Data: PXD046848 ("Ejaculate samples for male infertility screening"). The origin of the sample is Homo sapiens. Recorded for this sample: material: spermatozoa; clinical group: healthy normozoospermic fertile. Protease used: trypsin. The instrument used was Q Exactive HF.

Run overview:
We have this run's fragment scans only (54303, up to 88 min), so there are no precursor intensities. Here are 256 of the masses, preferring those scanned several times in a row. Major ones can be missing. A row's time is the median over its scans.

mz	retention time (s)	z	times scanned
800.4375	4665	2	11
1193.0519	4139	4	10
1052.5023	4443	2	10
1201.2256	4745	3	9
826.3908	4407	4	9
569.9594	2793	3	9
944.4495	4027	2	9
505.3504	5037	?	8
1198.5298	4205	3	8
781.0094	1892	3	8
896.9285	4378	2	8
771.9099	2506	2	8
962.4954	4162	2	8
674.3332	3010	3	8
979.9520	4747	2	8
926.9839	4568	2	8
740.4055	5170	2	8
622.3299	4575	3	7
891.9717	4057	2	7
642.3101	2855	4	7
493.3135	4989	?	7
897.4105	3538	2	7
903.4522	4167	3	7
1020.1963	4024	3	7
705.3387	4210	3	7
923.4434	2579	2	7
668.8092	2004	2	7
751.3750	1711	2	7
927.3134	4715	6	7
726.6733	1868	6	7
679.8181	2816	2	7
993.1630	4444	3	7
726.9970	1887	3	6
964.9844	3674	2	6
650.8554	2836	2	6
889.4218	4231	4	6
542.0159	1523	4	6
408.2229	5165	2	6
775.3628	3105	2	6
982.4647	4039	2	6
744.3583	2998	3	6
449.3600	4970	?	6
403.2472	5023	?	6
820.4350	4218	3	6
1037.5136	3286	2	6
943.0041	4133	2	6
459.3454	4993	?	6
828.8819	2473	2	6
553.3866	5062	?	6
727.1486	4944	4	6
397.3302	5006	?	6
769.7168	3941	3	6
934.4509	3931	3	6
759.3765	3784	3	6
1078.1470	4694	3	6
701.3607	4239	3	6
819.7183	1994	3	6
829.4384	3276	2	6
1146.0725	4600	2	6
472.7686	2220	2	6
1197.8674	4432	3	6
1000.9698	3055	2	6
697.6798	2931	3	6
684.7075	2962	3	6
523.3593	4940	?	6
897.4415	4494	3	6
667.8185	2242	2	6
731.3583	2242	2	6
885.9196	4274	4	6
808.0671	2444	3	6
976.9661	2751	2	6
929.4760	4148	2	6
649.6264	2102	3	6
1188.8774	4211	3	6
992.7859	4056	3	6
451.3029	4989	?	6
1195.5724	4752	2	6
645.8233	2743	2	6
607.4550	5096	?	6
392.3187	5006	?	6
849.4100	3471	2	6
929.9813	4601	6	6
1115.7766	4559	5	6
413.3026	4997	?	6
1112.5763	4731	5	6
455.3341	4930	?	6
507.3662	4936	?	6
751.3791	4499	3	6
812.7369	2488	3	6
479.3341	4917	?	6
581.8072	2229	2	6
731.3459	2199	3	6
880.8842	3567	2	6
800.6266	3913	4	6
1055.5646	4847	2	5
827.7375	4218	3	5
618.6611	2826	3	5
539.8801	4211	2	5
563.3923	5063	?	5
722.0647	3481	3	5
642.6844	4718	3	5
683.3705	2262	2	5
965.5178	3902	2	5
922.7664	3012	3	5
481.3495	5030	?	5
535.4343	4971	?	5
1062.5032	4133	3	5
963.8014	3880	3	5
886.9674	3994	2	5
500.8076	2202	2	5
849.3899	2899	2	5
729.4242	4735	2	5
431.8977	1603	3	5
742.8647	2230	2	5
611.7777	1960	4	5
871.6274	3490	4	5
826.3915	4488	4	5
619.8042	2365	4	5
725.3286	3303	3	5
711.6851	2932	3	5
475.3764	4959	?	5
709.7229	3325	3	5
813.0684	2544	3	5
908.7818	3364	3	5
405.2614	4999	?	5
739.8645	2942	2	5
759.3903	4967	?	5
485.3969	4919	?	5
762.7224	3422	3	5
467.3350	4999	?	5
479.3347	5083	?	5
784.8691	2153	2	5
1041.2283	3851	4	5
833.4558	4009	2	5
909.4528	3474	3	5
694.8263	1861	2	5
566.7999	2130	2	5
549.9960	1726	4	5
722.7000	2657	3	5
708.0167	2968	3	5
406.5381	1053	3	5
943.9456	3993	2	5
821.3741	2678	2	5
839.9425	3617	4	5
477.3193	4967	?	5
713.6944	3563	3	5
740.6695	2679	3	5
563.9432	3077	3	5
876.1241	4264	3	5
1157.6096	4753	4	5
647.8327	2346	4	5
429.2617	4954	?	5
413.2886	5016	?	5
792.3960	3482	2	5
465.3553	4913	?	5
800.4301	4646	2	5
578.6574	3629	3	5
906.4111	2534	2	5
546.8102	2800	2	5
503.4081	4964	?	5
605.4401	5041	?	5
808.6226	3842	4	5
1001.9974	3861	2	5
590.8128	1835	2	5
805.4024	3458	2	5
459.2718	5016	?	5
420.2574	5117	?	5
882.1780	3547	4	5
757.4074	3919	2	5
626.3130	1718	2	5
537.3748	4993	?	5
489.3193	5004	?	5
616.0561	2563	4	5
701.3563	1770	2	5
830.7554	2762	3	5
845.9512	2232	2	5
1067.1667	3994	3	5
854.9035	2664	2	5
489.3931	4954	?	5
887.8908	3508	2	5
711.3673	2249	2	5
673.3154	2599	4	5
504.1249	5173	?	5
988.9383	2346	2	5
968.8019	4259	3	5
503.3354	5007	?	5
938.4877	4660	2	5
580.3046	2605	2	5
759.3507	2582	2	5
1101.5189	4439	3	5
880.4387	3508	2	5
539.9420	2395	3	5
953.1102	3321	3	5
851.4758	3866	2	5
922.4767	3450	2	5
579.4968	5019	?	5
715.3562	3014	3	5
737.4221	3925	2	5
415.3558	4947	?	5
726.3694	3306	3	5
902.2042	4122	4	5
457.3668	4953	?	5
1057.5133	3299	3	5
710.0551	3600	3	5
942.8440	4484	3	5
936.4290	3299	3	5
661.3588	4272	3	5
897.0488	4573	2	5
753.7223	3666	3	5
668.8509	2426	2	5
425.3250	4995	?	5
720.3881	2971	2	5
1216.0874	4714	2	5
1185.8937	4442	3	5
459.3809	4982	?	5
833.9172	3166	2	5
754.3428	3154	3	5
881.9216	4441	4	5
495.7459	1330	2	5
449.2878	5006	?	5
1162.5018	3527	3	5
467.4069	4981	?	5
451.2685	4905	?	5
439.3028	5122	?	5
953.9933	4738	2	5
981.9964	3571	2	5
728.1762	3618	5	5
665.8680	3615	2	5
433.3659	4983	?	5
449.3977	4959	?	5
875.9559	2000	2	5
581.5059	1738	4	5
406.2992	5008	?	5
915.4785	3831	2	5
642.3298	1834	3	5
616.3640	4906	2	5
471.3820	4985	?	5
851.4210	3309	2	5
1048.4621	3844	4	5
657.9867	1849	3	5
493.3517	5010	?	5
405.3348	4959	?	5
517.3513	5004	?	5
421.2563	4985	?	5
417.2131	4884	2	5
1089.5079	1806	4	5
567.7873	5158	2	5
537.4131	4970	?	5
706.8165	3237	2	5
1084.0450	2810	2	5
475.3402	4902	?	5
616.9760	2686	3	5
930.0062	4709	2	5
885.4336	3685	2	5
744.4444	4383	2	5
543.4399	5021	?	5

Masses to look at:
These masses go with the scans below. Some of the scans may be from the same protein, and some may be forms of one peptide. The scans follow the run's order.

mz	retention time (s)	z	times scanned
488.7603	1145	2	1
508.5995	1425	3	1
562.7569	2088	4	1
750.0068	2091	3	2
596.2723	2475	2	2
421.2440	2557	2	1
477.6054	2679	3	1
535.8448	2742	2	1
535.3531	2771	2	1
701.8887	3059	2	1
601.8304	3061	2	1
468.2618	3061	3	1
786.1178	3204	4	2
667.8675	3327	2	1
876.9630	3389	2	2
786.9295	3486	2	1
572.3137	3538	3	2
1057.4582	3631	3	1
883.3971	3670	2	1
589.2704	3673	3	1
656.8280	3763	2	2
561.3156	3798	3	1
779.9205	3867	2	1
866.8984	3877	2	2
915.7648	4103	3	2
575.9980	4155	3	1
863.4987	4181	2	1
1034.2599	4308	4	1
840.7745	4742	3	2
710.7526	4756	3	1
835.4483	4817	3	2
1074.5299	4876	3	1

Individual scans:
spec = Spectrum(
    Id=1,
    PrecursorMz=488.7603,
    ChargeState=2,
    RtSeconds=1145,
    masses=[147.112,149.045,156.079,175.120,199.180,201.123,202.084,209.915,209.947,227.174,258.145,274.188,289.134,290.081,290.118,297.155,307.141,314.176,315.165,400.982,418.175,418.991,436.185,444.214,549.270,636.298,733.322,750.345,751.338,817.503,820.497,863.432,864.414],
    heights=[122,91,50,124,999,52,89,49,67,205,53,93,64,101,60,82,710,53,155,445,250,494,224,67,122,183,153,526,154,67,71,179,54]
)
Fragment annotation:
y1 +K	147.112
y2 +C[Carbamidomethyl]	307.141
y3 +E	436.185
y4 +L	549.270
y5 +S	636.298
y6 +N	750.345
y7 +L	863.432
b2 +LL	227.174
y2-H2O	289.134
y2-NH3	290.118
y3-H2O	418.175
y6-NH3	733.322
a2	199.180
int SL	201.123
int EC[Carbamidomethyl]	290.081
int LNS-H2O	297.155
int LNS	315.165
Likeliest peptide: LLNSLEC[Carbamidomethyl]K [very strong]

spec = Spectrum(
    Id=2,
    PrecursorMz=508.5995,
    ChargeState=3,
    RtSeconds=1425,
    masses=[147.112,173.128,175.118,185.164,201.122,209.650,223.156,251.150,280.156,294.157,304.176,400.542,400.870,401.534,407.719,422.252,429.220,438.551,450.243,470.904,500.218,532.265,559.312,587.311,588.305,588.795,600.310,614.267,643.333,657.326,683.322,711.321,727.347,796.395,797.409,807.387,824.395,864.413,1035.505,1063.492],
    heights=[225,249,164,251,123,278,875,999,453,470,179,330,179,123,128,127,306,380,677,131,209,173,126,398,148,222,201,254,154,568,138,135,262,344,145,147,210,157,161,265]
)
Fragment annotation:
y1 +R	175.118
y11	1063.492
y11^2+	532.265
y12^2+ +L	588.795
y14^3+ +HP	470.904
b2 +IH	251.150
b11	1035.505
a2	223.156
Likeliest peptide: IHPLSQASGGSSNIR [strong]

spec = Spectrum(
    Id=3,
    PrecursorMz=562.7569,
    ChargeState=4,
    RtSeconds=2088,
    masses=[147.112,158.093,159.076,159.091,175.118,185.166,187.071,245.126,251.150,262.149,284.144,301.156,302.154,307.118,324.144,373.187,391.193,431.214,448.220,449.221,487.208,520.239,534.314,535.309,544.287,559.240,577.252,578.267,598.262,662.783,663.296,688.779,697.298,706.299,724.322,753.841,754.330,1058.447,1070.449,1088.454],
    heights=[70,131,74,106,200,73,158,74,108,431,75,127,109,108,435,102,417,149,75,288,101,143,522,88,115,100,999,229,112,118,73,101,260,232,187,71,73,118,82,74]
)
Fragment annotation:
y1 +R	175.118
y2 +S	262.149
y3 +E	391.193
y4 +E	520.239
y5 +G	577.252
y6 +F	724.322
b2 +WH	324.144
b3 +Y	487.208
b8	1058.447
b9^2+ +H	598.262
b10^2+ +E	662.783
b11^2+ +S	706.299
y1-NH3	158.093
y2-NH3	245.126
y3-H2O	373.187
y5-H2O	559.240
b11-H2O^2+	697.298
b12-H2O^2+	753.841
b12-NH3^2+	754.330
int GE-CO	159.076
int GE	187.071
int LH	251.150
Imm-W	159.091
Likeliest peptide: WHYNEQSLHESLFGEESR [very strong]

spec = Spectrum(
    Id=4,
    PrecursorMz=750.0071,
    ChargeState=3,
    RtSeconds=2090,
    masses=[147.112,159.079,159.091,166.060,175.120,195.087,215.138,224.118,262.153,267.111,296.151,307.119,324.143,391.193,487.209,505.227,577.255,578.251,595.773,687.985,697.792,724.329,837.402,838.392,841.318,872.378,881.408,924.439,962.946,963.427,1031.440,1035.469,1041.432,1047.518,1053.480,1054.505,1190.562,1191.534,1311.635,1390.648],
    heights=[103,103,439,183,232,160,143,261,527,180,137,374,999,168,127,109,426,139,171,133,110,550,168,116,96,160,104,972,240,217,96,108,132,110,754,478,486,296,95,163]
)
The same neutral mass as scan 3, in a different charge state and at about the same time. Shared peaks include scan 3's b2, b3, y1, y2, y3, y5 and y6.
Fragment annotation:
y1 +R	175.120
y2 +S	262.153
y3 +E	391.193
y5 +GE	577.255
y6 +F	724.329
y7 +L	837.402
y8 +S	924.439
y9 +E	1053.480
y10 +H	1190.562
y10^2+	595.773
y12 +SL	1390.648
y15^2+ +NEQ	881.408
y16^2+ +Y	962.946
b2 +WH	324.143
b3 +Y	487.209
y9-H2O	1035.469
b6-NH3	841.318
b8-NH3	1041.432
b11-NH3^2+	697.792
a2	296.151
int HE	267.111
Imm-W	159.091
Likeliest peptide: WHYNEQSLHESLFGEESR [very strong]

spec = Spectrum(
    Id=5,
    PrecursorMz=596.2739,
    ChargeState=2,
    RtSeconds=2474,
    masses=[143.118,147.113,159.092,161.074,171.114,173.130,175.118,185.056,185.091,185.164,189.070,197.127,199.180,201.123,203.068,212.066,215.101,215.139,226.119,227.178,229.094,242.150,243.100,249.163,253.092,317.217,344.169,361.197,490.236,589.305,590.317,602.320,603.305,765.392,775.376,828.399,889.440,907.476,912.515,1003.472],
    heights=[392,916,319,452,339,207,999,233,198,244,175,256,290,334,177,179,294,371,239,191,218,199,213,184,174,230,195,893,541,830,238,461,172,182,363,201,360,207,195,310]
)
Fragment annotation:
y1 +R	175.118
y2 +W	361.197
y3 +E	490.236
y4 +V	589.305
y5 +W	775.376
y6 +N	889.440
y7 +N	1003.472
b2 +GM	189.070
y2-NH3	344.169
a2	161.074
int NN	229.094
Imm-W	159.092
Likeliest peptide: GMNNWVEWR [very strong]

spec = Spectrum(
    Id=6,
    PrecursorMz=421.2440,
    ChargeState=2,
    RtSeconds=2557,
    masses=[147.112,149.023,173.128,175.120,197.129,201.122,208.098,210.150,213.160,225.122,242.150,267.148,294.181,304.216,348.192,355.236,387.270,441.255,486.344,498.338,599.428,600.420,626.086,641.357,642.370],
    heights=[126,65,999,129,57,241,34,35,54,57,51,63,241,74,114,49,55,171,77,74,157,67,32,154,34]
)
Fragment annotation:
y1 +K	147.112
y2 +F	294.181
y3 +F	441.255
y5 +TV	641.357
b2 +SI	201.122
a2	173.128
int TVF	348.192
Likeliest peptide: SITVFFK [weak]

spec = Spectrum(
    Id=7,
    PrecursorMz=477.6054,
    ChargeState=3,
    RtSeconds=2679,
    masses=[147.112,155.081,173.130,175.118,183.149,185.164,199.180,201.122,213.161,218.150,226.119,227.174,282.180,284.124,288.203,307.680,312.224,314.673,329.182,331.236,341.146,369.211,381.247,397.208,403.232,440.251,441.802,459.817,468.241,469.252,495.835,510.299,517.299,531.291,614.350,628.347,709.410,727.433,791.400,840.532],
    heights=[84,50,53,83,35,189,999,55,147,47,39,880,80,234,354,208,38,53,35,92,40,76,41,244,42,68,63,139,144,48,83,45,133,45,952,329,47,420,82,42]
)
Fragment annotation:
y1 +R	175.118
y2 +L	288.203
y3 +D	403.232
y4 +Q	531.291
y5 +P	628.347
y5^2+	314.673
y6 +Y	791.400
b2 +VI	213.161
b3 +V	312.224
b4-H2O	381.247
a2	185.164
int SLQ	329.182
int PQD	341.146
Likeliest peptide: VIVSLQYPQDLR [very strong]

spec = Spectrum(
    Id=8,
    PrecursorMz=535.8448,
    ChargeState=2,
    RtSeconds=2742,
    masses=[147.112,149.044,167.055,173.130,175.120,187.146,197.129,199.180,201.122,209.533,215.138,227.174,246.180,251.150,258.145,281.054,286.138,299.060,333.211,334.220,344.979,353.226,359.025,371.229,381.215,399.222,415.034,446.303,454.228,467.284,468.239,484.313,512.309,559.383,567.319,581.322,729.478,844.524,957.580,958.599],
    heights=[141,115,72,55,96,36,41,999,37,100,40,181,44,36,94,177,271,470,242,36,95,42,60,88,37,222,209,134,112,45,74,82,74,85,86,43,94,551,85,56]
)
Fragment annotation:
y1 +K	147.112
y2 +V	246.180
y3 +S	333.211
y4 +I	446.303
y5 +I	559.383
y7 +GI	729.478
y8 +N[Deamidated]	844.524
y9 +I	957.580
b2 +II	227.174
b4 +N[Deamidated]G	399.222
b5 +I	512.309
b4-H2O	381.215
a2	199.180
a4	371.229
a5	484.313
int IS	201.122
int IN[Deamidated]G	286.138
Likeliest peptide: IIN[Deamidated]GIIISVK [very strong]

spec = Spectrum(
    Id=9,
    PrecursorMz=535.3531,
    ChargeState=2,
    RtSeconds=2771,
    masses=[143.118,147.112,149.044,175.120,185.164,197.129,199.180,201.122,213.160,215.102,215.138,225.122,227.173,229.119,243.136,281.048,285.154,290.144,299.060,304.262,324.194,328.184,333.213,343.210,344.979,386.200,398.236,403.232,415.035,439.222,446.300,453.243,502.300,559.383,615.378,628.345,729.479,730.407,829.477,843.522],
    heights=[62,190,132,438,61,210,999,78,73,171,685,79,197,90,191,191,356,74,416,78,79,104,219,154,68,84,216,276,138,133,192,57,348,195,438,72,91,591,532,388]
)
Relative to scan 8, this peptide measures about 0.98 Da lighter. The peaks in common include scan 8's b2, y1, y3, y4, y5 and y7. Shifted by that mass: that scan's b4 to 398.236, y8 to 843.522.
Fragment annotation:
y1 +K	147.112
y3 +SV	333.213
y4 +I	446.300
y5 +I	559.383
y7 +GI	729.479
y8 +N	843.522
b2 +II	227.173
b4 +NG	398.236
b3-NH3	324.194
a2	199.180
int ING	285.154
Likeliest peptide: IINGIIISVK [very strong]

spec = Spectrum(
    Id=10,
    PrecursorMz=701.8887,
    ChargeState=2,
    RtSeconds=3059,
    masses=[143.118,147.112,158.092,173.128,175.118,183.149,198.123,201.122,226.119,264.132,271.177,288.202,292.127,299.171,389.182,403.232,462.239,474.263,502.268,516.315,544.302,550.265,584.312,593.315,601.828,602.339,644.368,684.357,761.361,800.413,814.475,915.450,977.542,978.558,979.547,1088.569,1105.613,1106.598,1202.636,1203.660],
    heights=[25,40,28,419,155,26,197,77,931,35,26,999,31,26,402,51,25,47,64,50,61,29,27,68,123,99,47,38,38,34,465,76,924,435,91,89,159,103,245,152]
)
Fragment annotation:
y1 +R	175.118
y2 +I	288.202
y3 +D	403.232
y4 +L	516.315
y5 +Q	644.368
y7 +LG	814.475
y8 +Y	977.542
y9 +Q	1105.613
y10 +P	1202.636
y10^2+	601.828
b2 +SI	201.122
y1-NH3	158.092
y2-NH3	271.177
y6-NH3	684.357
y9-NH3	1088.569
y9-H2O^2+	544.302
y10-NH3^2+	593.315
a2	173.128
int PQ-CO	198.123
int PQ	226.119
int QY-CO	264.132
int QY	292.127
int LGQ	299.171
int PQY	389.182
Likeliest peptide: SIPQYLGQLDIR [very strong]

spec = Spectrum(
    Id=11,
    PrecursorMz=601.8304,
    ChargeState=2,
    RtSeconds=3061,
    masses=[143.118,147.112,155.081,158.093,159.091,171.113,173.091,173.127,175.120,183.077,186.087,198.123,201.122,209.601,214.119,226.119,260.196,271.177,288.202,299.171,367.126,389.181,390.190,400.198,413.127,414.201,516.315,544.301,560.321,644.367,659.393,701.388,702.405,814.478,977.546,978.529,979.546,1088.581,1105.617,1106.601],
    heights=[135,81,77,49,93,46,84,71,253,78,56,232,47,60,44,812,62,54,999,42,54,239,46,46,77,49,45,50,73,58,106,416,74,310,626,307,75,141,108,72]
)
Against scan 10, the neutral mass is about 200.12 Da lighter. Shared peaks include that scan's y1, y2, y4, y5, y7, y8 and y9.
Fragment annotation:
y1 +R	175.120
y2 +I	288.202
y4 +LD	516.315
y5 +Q	644.367
y6 +G	701.388
y7 +L	814.478
y8 +Y	977.546
y9 +Q	1105.617
b2 +PQ	226.119
b3 +Y	389.181
y1-NH3	158.093
y2-NH3	271.177
y9-NH3	1088.581
y9-H2O^2+	544.301
a2	198.123
int LG-CO	143.118
int LG	171.113
int GQ	186.087
int LGQ	299.171
int GQLD	414.201
Likeliest peptide: PQYLGQLDIR [very strong]

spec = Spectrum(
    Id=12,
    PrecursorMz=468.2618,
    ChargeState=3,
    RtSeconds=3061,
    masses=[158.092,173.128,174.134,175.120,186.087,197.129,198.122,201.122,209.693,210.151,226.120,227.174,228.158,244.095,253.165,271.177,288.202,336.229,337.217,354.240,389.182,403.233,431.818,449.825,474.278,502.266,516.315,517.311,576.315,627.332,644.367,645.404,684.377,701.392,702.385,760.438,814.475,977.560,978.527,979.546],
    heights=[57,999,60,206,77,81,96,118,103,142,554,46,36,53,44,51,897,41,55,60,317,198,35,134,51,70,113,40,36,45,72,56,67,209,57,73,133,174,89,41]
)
Same neutral mass as scan 10, at another charge and at about the same time. Recurring here: scan 10's b2, y1, y2, y3, y4, y5, y7 and y8.
Fragment annotation:
y1 +R	175.120
y2 +I	288.202
y3 +D	403.233
y4 +L	516.315
y5 +Q	644.367
y6 +G	701.392
y7 +L	814.475
y8 +Y	977.560
b2 +SI	201.122
b6	702.385
y1-NH3	158.092
y2-NH3	271.177
b6-H2O	684.377
a2	173.128
int GQ	186.087
int PQ-CO	198.122
int PQ	226.120
int PQY	389.182
int IPQY	502.266
Likeliest peptide: SIPQYLGQLDIR [very strong]

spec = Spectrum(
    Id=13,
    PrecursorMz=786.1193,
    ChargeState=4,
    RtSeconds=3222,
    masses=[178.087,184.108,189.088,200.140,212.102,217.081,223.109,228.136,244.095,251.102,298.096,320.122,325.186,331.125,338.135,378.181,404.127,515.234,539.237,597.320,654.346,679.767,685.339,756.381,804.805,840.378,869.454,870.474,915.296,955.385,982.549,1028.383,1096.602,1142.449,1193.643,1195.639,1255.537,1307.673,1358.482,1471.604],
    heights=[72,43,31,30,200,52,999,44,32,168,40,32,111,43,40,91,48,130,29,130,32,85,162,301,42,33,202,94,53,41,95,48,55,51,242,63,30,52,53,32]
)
Fragment annotation:
y3 +C[Carbamidomethyl]AK	378.181
y4 +H	515.234
y6 +GI	685.339
y7 +A	756.381
y8 +L	869.454
y9 +L	982.549
y10 +N	1096.602
y11 +P	1193.643
y11^2+	597.320
y12 +N	1307.673
y12^2+	654.346
b2 +SY	251.102
b3 +S	338.135
b13^2+	804.805
y2-H2O	200.140
b3-H2O	320.122
a2	223.109
int NP-CO	184.108
int SE-CO	189.088
int NP	212.102
int SE	217.081
int NL	228.136
int C[Carbamidomethyl]H	298.096
int LNP	325.186
int SEN	331.125
Likeliest peptide: SYSENLC[Carbamidomethyl]HVDC[Carbamidomethyl]QDLLNPNLLAGIHC[Carbamidomethyl]AK [strong]

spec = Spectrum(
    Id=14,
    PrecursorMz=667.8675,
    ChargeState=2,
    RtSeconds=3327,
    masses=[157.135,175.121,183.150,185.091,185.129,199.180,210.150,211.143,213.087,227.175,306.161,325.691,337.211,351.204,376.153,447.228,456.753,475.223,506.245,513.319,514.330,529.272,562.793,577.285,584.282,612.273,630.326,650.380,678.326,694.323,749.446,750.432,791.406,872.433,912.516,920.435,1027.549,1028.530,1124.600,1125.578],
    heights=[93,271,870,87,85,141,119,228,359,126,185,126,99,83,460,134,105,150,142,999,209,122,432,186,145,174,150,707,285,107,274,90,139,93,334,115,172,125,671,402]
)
Fragment annotation:
y1 +R	175.121
y4 +PQL	513.319
y5 +H	650.380
y5^2+	325.691
y6 +V	749.446
y7 +Y	912.516
y7^2+	456.753
y8 +D	1027.549
y9 +P	1124.600
y9^2+	562.793
b2 +PL	211.143
a2	183.150
int PD	213.087
int PDY	376.153
int PDYV	475.223
Likeliest peptide: PLPDYVHPQLR [very strong]

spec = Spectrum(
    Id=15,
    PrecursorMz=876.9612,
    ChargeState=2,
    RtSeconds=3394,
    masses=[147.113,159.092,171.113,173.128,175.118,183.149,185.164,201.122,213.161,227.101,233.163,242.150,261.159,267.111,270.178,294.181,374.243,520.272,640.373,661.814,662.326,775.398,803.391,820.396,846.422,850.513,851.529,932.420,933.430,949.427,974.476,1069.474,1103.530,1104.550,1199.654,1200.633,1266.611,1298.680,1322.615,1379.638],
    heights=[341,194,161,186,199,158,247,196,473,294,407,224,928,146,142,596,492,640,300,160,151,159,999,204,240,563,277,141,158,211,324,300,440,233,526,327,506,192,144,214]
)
Fragment annotation:
y1 +R	175.118
y6	775.398
y7 +A	846.422
y8 +Q	974.476
y9 +E	1103.530
y10 +Y	1266.611
b2 +IF	261.159
b3 +L	374.243
a2	233.163
Likeliest peptide: IFLLYEQAQEEITR [very strong]

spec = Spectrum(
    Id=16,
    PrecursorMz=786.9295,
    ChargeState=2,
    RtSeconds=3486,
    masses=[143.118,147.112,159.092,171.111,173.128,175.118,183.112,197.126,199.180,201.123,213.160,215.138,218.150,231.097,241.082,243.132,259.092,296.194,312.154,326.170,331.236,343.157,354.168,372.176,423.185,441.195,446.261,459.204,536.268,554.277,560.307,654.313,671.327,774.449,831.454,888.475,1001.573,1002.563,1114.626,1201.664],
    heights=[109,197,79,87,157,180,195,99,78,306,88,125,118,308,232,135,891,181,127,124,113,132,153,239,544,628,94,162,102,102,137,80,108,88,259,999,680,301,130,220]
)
Fragment annotation:
y1 +K	147.112
y2 +A	218.150
y3 +L	331.236
y4 +D	446.261
y5 +N	560.307
y7 +TL	774.449
y8 +G	831.454
y9 +G	888.475
y10 +L	1001.573
y11 +I	1114.626
y12 +S	1201.664
b2 +EE	259.092
b3 +I	372.176
b4 +S	459.204
y2-NH3	201.123
b2-H2O	241.082
b3-H2O	354.168
b4-H2O	441.195
b5-H2O	554.277
a2	231.097
int LG-CO	143.118
int LG	171.111
int TL-H2O	197.126
int TL	215.138
int EI	243.132
Likeliest peptide: EEISILGGTLNDLAK [very strong]

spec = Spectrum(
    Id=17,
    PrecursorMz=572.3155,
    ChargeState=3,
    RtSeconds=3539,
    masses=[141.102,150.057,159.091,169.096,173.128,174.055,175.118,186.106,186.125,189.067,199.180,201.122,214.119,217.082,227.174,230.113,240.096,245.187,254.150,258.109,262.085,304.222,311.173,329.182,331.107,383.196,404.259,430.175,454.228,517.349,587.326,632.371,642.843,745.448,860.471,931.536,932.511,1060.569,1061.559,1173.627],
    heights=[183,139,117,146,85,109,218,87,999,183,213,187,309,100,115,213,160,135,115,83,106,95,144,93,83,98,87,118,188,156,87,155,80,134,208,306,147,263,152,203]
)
Fragment annotation:
y1 +R	175.118
y3 +TK	404.259
y4 +I	517.349
y5 +D	632.371
y6 +L	745.448
y7 +D	860.471
y8 +A	931.536
y9 +E	1060.569
y10 +L	1173.627
y10^2+	587.326
b2 +NV	214.119
y11-NH3^2+	642.843
a2	186.125
int VT-CO	173.128
int VT	201.122
int TQ	230.113
int VTQ-H2O	311.173
int VTQ	329.182
Likeliest peptide: NVVTQLEADLDITKR [very strong]

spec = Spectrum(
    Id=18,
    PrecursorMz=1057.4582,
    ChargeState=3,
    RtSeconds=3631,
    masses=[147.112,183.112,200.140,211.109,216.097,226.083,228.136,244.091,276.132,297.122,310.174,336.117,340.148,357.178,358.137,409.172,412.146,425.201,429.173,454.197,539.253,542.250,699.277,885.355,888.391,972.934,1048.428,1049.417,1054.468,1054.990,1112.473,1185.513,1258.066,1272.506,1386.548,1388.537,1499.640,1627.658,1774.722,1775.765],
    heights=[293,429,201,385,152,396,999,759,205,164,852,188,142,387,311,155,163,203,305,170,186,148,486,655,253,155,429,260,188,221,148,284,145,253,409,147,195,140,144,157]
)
Fragment annotation:
y1 +K	147.112
y2 +Y	310.174
y3 +D	425.201
y5 +C[Carbamidomethyl]N	699.277
y6 +W	885.355
y7 +Y	1048.428
y9 +SH	1272.506
y10 +N	1386.548
y11 +I	1499.640
y15^2+	972.934
y16^2+ +Y	1054.468
y18^2+ +FD	1185.513
b2 +IN	228.136
b3 +E	357.178
b5 +NA	542.250
b2-NH3	211.109
b3-NH3	340.148
b4-NH3	454.197
a2	200.140
int NE-CO	216.097
int NE-H2O	226.083
int NE	244.091
int FQ	276.132
int DYG	336.117
int NEN	358.137
int NENA	429.173
Likeliest peptide: INENADGSFDYGLFQINSHYWC[Carbamidomethyl]NDYK [very strong]

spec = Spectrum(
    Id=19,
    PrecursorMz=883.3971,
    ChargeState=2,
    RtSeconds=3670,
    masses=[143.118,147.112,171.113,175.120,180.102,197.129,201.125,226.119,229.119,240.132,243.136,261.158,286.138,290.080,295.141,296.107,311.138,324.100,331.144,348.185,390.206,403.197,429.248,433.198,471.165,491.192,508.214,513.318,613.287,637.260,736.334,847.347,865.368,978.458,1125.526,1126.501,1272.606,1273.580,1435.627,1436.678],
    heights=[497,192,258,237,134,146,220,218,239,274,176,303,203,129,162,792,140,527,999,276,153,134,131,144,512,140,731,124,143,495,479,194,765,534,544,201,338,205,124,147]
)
Fragment annotation:
y1 +K	147.112
y2 +N	261.158
y3 +S	348.185
y4 +C[Carbamidomethyl]	508.214
y5 +E	637.260
y6 +V	736.334
y7 +E	865.368
y7^2+	433.198
y8 +I	978.458
y9 +F	1125.526
y10 +F	1272.606
b2 +GI	171.113
b3 +C[Carbamidomethyl]	331.144
y4-NH3	491.192
y7-H2O	847.347
a2	143.118
int EV-CO	201.125
int EV	229.119
int IE	243.136
int EC[Carbamidomethyl]	290.080
int C[Carbamidomethyl]Y-CO	296.107
int YF	311.138
int C[Carbamidomethyl]Y	324.100
int FIE	390.206
Likeliest peptide: GIC[Carbamidomethyl]YFFIEVEC[Carbamidomethyl]SNK [very strong]

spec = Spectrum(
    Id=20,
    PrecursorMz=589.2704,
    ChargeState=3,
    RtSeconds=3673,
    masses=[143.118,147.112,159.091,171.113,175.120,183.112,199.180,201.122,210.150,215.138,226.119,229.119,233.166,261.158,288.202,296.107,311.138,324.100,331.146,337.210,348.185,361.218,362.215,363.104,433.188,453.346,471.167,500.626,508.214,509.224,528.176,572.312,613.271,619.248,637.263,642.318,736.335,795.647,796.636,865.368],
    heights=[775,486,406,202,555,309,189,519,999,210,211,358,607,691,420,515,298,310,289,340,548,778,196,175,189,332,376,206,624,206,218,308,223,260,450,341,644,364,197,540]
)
Same neutral mass as scan 19, in a different charge state and at about the same time. Shared peaks include scan 19's y1, y2, y3, y4, y5, y6, y7 and y7^2+.
Fragment annotation:
y1 +K	147.112
y2 +N	261.158
y3 +S	348.185
y4 +C[Carbamidomethyl]	508.214
y5 +E	637.263
y6 +V	736.335
y7 +E	865.368
y7^2+	433.188
b2 +GI	171.113
b3 +C[Carbamidomethyl]	331.146
y5-H2O	619.248
a2	143.118
int C[Carbamidomethyl]YF	471.167
Likeliest peptide: GIC[Carbamidomethyl]YFFIEVEC[Carbamidomethyl]SNK [very strong]

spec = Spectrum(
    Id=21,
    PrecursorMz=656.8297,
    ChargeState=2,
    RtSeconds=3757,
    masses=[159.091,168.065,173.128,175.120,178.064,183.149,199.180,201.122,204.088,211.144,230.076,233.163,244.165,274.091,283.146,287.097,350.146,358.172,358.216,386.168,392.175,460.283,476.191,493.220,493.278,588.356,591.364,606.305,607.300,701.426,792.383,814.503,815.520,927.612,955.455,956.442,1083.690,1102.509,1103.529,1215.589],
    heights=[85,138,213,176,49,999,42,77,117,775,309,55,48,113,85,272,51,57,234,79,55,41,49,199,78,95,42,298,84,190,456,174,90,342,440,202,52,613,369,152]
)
Fragment annotation:
y1 +R	175.120
y3 +GC[Carbamidomethyl]	392.175
y4 +T	493.220
y5 +L	606.305
y6 +W	792.383
y7 +Y	955.455
y8 +F	1102.509
y9 +L	1215.589
b2 +PL	211.144
b3 +F	358.216
y4-NH3	476.191
a2	183.149
Imm-W	159.091
Likeliest peptide: PLFYWLTGC[Carbamidomethyl]R [very strong]

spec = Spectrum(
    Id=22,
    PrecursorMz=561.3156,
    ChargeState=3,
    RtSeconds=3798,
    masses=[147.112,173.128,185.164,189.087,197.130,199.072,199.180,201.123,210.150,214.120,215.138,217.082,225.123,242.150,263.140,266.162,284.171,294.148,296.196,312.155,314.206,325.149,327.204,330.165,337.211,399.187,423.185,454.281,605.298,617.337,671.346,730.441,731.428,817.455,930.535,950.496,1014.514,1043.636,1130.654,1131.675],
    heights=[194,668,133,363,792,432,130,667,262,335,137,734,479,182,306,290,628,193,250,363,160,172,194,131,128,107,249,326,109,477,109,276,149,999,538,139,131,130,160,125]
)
Fragment annotation:
y1 +K	147.112
y6	731.428
b2 +LS	201.123
b3 +L	314.206
b9	950.496
b3-H2O	296.196
a2	173.128
Likeliest peptide: LSLQDGHKAKKPAC[Carbamidomethyl]K with an M+1 precursor [weak]

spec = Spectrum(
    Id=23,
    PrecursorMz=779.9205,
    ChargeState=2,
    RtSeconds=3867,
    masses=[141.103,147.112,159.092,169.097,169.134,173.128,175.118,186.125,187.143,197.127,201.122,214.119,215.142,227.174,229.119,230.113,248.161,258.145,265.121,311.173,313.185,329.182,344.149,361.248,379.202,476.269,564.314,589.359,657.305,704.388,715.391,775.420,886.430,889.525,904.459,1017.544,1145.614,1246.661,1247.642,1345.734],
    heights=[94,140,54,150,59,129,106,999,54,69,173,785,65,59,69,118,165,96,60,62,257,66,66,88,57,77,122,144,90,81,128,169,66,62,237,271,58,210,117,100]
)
Relative to scan 17, this peptide measures about 156.10 Da lighter. Recurring here: that scan's b2. Shifted by that mass: that scan's y3 to 248.161 (y2 here), y4 to 361.248 (y3 here), y5 to 476.269 (y4 here), y6 to 589.359 (y5 here), y7 to 704.388 (y6 here).
Fragment annotation:
y1 +K	147.112
y2 +T	248.161
y3 +I	361.248
y4 +D	476.269
y5 +L	589.359
y6 +D	704.388
y7 +A	775.420
y8 +E	904.459
y9 +L	1017.544
y10 +Q	1145.614
y11 +T	1246.661
y12 +V	1345.734
b2 +NV	214.119
b3 +V	313.185
y7-H2O^2+	379.202
a2	186.125
int VT-CO	173.128
int IT-CO	187.143
int VT	201.122
int IT	215.142
int DL	229.119
int TQ	230.113
int VTQ-H2O	311.173
int VTQ	329.182
int DLD	344.149
Likeliest peptide: NVVTQLEADLDITK [very strong]

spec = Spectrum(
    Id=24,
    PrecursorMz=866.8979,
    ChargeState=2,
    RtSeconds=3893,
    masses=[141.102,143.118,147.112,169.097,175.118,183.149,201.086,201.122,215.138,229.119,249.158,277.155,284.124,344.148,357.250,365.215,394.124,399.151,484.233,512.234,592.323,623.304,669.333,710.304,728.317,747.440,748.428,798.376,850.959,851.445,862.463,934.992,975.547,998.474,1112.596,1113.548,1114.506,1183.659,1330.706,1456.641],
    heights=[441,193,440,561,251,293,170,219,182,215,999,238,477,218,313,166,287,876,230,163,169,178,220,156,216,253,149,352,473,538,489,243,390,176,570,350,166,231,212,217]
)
Fragment annotation:
y1 +K	147.112
y3 +FA	365.215
y5 +EE	623.304
y8 +FDI	998.474
y12	1456.641
b2 +LY	277.155
y2-NH3	201.122
a2	249.158
int YDD	394.124
Likeliest peptide: LYDDIDFDIEEFAK [strong]

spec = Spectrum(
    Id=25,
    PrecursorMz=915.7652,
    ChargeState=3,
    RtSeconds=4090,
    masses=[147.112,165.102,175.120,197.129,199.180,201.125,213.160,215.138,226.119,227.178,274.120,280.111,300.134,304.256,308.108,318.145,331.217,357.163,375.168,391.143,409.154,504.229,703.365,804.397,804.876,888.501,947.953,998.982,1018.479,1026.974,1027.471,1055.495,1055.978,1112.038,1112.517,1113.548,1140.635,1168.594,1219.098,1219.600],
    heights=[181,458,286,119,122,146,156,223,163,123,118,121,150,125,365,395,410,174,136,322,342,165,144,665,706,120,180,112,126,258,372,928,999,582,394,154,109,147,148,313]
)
Fragment annotation: nothing assigned
Likeliest peptide: no confident match

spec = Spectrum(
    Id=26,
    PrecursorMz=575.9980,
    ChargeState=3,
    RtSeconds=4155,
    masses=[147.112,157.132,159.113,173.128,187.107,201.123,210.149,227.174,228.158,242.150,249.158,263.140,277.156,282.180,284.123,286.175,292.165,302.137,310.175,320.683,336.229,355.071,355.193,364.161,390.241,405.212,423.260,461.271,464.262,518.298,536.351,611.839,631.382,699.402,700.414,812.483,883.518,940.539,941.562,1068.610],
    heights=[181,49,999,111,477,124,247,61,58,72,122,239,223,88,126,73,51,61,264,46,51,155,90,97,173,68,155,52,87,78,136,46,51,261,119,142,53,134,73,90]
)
Fragment annotation:
y1 +K	147.112
y2 +Y	310.175
y3 +L	423.260
y4 +L	536.351
y5 +Y	699.402
y6 +I	812.483
y7 +A	883.518
y8 +G	940.539
y10 +GA	1068.610
b2 +SV	187.107
b3 +V	286.175
y2-H2O	292.165
y12-H2O^2+	611.839
b4-H2O	355.193
a2	159.113
int SL-CO	173.128
int SL	201.123
int LL	227.174
int GAI	242.150
int IY-CO	249.158
int IY	277.156
int GAIY	405.212
int AIYL	461.271
Likeliest peptide: SVVSLATGAGAIYLLYK [very strong]

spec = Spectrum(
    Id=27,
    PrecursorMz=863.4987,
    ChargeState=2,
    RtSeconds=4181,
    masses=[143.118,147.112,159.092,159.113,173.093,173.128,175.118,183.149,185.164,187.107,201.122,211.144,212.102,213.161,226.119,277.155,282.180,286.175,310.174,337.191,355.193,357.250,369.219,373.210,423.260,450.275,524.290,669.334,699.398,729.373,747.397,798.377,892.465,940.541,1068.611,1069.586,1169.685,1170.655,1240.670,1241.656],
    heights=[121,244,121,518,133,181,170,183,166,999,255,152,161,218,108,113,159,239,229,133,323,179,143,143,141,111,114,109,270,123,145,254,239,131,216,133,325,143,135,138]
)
Same neutral mass as scan 26, in a different charge state and at about the same time. Recurring here: that scan's b2, b3, y1, y2, y3, y5, y8 and y10.
Fragment annotation:
y1 +K	147.112
y2 +Y	310.174
y3 +L	423.260
y5 +YL	699.398
y8 +GAI	940.541
y10 +GA	1068.611
y12 +AT	1240.670
b2 +SV	187.107
b3 +V	286.175
b4 +S	373.210
b4-H2O	355.193
a2	159.113
int AT	173.093
int SL-CO	173.128
int SL	201.122
int IY	277.155
Likeliest peptide: SVVSLATGAGAIYLLYK [strong]

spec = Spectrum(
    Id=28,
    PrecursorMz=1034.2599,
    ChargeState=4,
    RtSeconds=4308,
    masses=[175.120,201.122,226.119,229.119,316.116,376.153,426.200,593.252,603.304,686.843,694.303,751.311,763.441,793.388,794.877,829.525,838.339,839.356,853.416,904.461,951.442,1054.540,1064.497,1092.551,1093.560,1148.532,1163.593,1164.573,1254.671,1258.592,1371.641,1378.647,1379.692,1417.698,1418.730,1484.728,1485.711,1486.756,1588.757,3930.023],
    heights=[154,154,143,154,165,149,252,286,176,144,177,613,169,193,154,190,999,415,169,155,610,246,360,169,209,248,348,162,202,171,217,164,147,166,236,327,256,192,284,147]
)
Fragment annotation:
y1 +R	175.120
y5	593.252
y6 +T	694.303
y7 +G	751.311
y7^2+	376.153
y8 +S	838.339
y9 +I	951.442
y10 +L	1064.497
y11 +V	1163.593
y16	1588.757
y16^2+	794.877
b10	1258.592
b11 +L	1371.641
b12 +I	1484.728
b13^2+ +T	793.388
b29^2+	1485.711
int LS	201.122
Likeliest peptide: DRFPYLSESYLITTDAAGSIATATPDGGVVLISGTGSNC[Carbamidomethyl]R with an M+1 precursor [strong]

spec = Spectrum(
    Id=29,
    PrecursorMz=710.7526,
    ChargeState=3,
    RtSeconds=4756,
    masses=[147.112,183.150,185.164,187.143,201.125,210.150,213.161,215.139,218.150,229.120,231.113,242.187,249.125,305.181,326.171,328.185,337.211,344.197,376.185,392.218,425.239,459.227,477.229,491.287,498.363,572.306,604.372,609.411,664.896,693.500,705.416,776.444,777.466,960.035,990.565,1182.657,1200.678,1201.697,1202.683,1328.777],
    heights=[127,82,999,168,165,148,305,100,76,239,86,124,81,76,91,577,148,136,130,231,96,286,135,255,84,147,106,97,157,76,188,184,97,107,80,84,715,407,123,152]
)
Fragment annotation:
y1 +K	147.112
y2 +A	218.150
y3 +S	305.181
y4 +S	392.218
y5 +V	491.287
y6 +I	604.372
y7 +T	705.416
y8 +A	776.444
y10 +DV	990.565
y12 +PL	1200.678
y13 +K	1328.777
y13^2+	664.896
b2 +VI	213.161
b3 +D	328.185
y2-NH3	201.125
y12-H2O	1182.657
a2	185.164
int TI-CO	187.143
int TI	215.139
int ID	229.120
int FT-H2O	231.113
int IK	242.187
int FT	249.125
int PLD	326.171
int DLF	376.185
int PLDV	425.239
Likeliest peptide: VIDLFTIKPLDVATIVSSAK [very strong]

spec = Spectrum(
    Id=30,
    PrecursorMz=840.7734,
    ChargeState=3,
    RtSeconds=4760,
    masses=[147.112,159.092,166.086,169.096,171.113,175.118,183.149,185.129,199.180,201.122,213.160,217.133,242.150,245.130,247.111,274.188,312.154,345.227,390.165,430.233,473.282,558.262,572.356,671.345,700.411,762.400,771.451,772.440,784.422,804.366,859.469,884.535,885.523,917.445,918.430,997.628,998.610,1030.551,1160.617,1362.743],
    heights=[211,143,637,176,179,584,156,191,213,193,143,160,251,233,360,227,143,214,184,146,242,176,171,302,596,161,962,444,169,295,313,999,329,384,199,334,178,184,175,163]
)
Fragment annotation:
y1 +R	175.118
y2 +V	274.188
y3 +A	345.227
y4 +Q	473.282
y5 +V	572.356
y6 +Q	700.411
y7 +A	771.451
y8 +L	884.535
y9 +I	997.628
y12 +SDY	1362.743
b2 +VM[Oxidation]	247.111
b7	804.366
b8 +I	917.445
b9 +L	1030.551
int PA	169.096
int AV	171.113
int AL	185.129
int LQ	242.150
int PALM[Oxidation]E	558.262
int PALM[Oxidation]EI	671.345
Likeliest peptide: VM[Oxidation]PALM[Oxidation]EILQSDYILAQVQAVR [strong]

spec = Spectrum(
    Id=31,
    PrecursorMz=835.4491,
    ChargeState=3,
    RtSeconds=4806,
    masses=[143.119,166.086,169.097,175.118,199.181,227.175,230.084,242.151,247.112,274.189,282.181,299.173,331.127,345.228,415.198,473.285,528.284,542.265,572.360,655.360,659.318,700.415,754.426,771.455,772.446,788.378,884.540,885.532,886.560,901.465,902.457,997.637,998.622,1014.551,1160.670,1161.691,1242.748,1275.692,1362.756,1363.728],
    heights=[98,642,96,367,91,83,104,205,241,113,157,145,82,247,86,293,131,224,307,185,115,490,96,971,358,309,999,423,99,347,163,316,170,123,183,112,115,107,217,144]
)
Compared with scan 30, the neutral mass is about 15.97 Da lighter. Shared peaks include scan 30's y3, y4, y5, y6, y7, y8, y9 and y12. Moved by the same mass: scan 30's b7 to 788.378, b8 to 901.465.
Fragment annotation:
y1 +R	175.118
y2 +V	274.189
y3 +A	345.228
y4 +Q	473.285
y5 +V	572.360
y6 +Q	700.415
y7 +A	771.455
y8 +L	884.540
y9 +I	997.637
y10 +Y	1160.670
y11 +D	1275.692
y12 +S	1362.756
b2 +VM[Oxidation]	247.112
b4 +PA	415.198
b5 +L	528.284
b6 +M	659.318
b7 +E	788.378
b8 +I	901.465
b9 +L	1014.551
y7-NH3	754.426
int PA	169.097
int IL-CO	199.181
int IL	227.175
int LQ	242.151
int PAL	282.181
int AQV	299.173
int QSD	331.127
int PALME	542.265
Likeliest peptide: VM[Oxidation]PALMEILQSDYILAQVQAVR [very strong]

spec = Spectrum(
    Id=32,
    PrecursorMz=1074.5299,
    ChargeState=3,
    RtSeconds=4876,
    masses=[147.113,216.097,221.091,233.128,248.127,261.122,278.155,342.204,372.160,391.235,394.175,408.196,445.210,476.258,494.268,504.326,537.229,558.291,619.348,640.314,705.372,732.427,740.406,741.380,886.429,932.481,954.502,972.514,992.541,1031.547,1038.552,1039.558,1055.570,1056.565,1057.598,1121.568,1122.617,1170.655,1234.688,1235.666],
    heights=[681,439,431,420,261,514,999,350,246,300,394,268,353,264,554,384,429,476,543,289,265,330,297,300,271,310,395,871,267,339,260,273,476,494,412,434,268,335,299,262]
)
Fragment annotation:
y1 +K	147.113
y2 +M	278.155
y3 +I	391.235
y4 +L	504.326
y5 +D	619.348
y6 +L	732.427
y8 +M[Oxidation]L	992.541
y10 +IE	1234.688
b2 +YG	221.091
y2-NH3	261.122
y9-CH4SO	1057.598
int LLD	342.204
Likeliest peptide: YGIPYFETSAAN[Deamidated]GTNISQAIEM[Oxidation]LLDLIMK with an M+1 precursor [moderate] or YGIPYFETSAANGTN[Deamidated]ISQAIEM[Oxidation]LLDLIMK with an M+1 precursor [very weak]

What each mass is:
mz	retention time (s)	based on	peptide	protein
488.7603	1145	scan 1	LLNSLEC[Carbamidomethyl]K	ARMC12
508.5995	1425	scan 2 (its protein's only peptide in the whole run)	IHPLSQASGGSSNIR	CDKL5 (rests on one peptide)
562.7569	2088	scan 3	WHYNEQSLHESLFGEESR	ARMC12
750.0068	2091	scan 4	WHYNEQSLHESLFGEESR	ARMC12
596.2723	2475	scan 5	GMNNWVEWR	LYZL6
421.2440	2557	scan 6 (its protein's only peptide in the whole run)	SITVFFK (uncertain)	SLC16A1, if the peptide is right (rests on one peptide)
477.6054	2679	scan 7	VIVSLQYPQDLR	ARMC12
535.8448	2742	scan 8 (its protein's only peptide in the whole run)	IIN[Deamidated]GIIISVK	HVCN1 (rests on one peptide)
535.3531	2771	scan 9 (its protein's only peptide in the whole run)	IINGIIISVK	HVCN1 (rests on one peptide)
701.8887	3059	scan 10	SIPQYLGQLDIR	ARMC12
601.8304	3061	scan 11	PQYLGQLDIR	ARMC12
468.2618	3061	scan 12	SIPQYLGQLDIR	ARMC12
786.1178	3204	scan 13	SYSENLC[Carbamidomethyl]HVDC[Carbamidomethyl]QDLLNPNLLAGIHC[Carbamidomethyl]AK	LYZL6
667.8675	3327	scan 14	PLPDYVHPQLR	ARMC12
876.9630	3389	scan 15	IFLLYEQAQEEITR	TSGA10
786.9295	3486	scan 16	EEISILGGTLNDLAK	TSGA10
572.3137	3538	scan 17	NVVTQLEADLDITKR	TSGA10
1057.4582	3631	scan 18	INENADGSFDYGLFQINSHYWC[Carbamidomethyl]NDYK	LYZL6
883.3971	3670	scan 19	GIC[Carbamidomethyl]YFFIEVEC[Carbamidomethyl]SNK	CNDP2
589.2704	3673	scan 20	GIC[Carbamidomethyl]YFFIEVEC[Carbamidomethyl]SNK	CNDP2
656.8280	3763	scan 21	PLFYWLTGC[Carbamidomethyl]R	LYZL6
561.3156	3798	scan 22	LSLQDGHKAKKPAC[Carbamidomethyl]K with an M+1 precursor (uncertain)	-
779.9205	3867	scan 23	NVVTQLEADLDITK	TSGA10
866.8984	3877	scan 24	LYDDIDFDIEEFAK	CNDP2
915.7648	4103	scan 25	no label	-
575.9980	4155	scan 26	SVVSLATGAGAIYLLYK	ARMC12
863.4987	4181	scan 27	SVVSLATGAGAIYLLYK	ARMC12
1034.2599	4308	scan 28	DRFPYLSESYLITTDAAGSIATATPDGGVVLISGTGSNC[Carbamidomethyl]R with an M+1 precursor	NAGK
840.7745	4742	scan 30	VM[Oxidation]PALM[Oxidation]EILQSDYILAQVQAVR	ARMC12
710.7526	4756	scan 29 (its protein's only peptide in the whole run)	VIDLFTIKPLDVATIVSSAK	TKTL1 (rests on one peptide)
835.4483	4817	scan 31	VM[Oxidation]PALMEILQSDYILAQVQAVR	ARMC12
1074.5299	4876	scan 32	YGIPYFETSAAN[Deamidated]GTNISQAIEM[Oxidation]LLDLIMK with an M+1 precursor (uncertain)	RAB27A, if the peptide is right

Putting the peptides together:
- Scans 1, 3, 4, 7, 10, 11, 12, 14, 26, 27, 30 and 31: 8 peptides of Armadillo repeat-containing protein 12 (ARMC12, Q5T9G4). These scans cover residues 4-15, 17-33, 73-80, 178-188, 190-211, 272-289 and 312-323 of its 340 residues.
- Scans 5, 13, 18 and 21: 4 peptides of Lysozyme-like protein 6 (LYZL6, O75951). These scans cover residues 62-114, 122-130 and 137-146 of its 148 residues.
- Scans 15, 16, 17 and 23: 4 peptides of Testis-specific gene 10 protein (TSGA10, Q9BZW7). These scans cover residues 64-77, 254-268 and 618-632 of its 698 residues.
- Scans 19, 20 and 24: 2 peptides of Cytosolic non-specific dipeptidase (CNDP2, Q96KP4). These scans cover residues 212-225 and 276-289 of its 475 residues.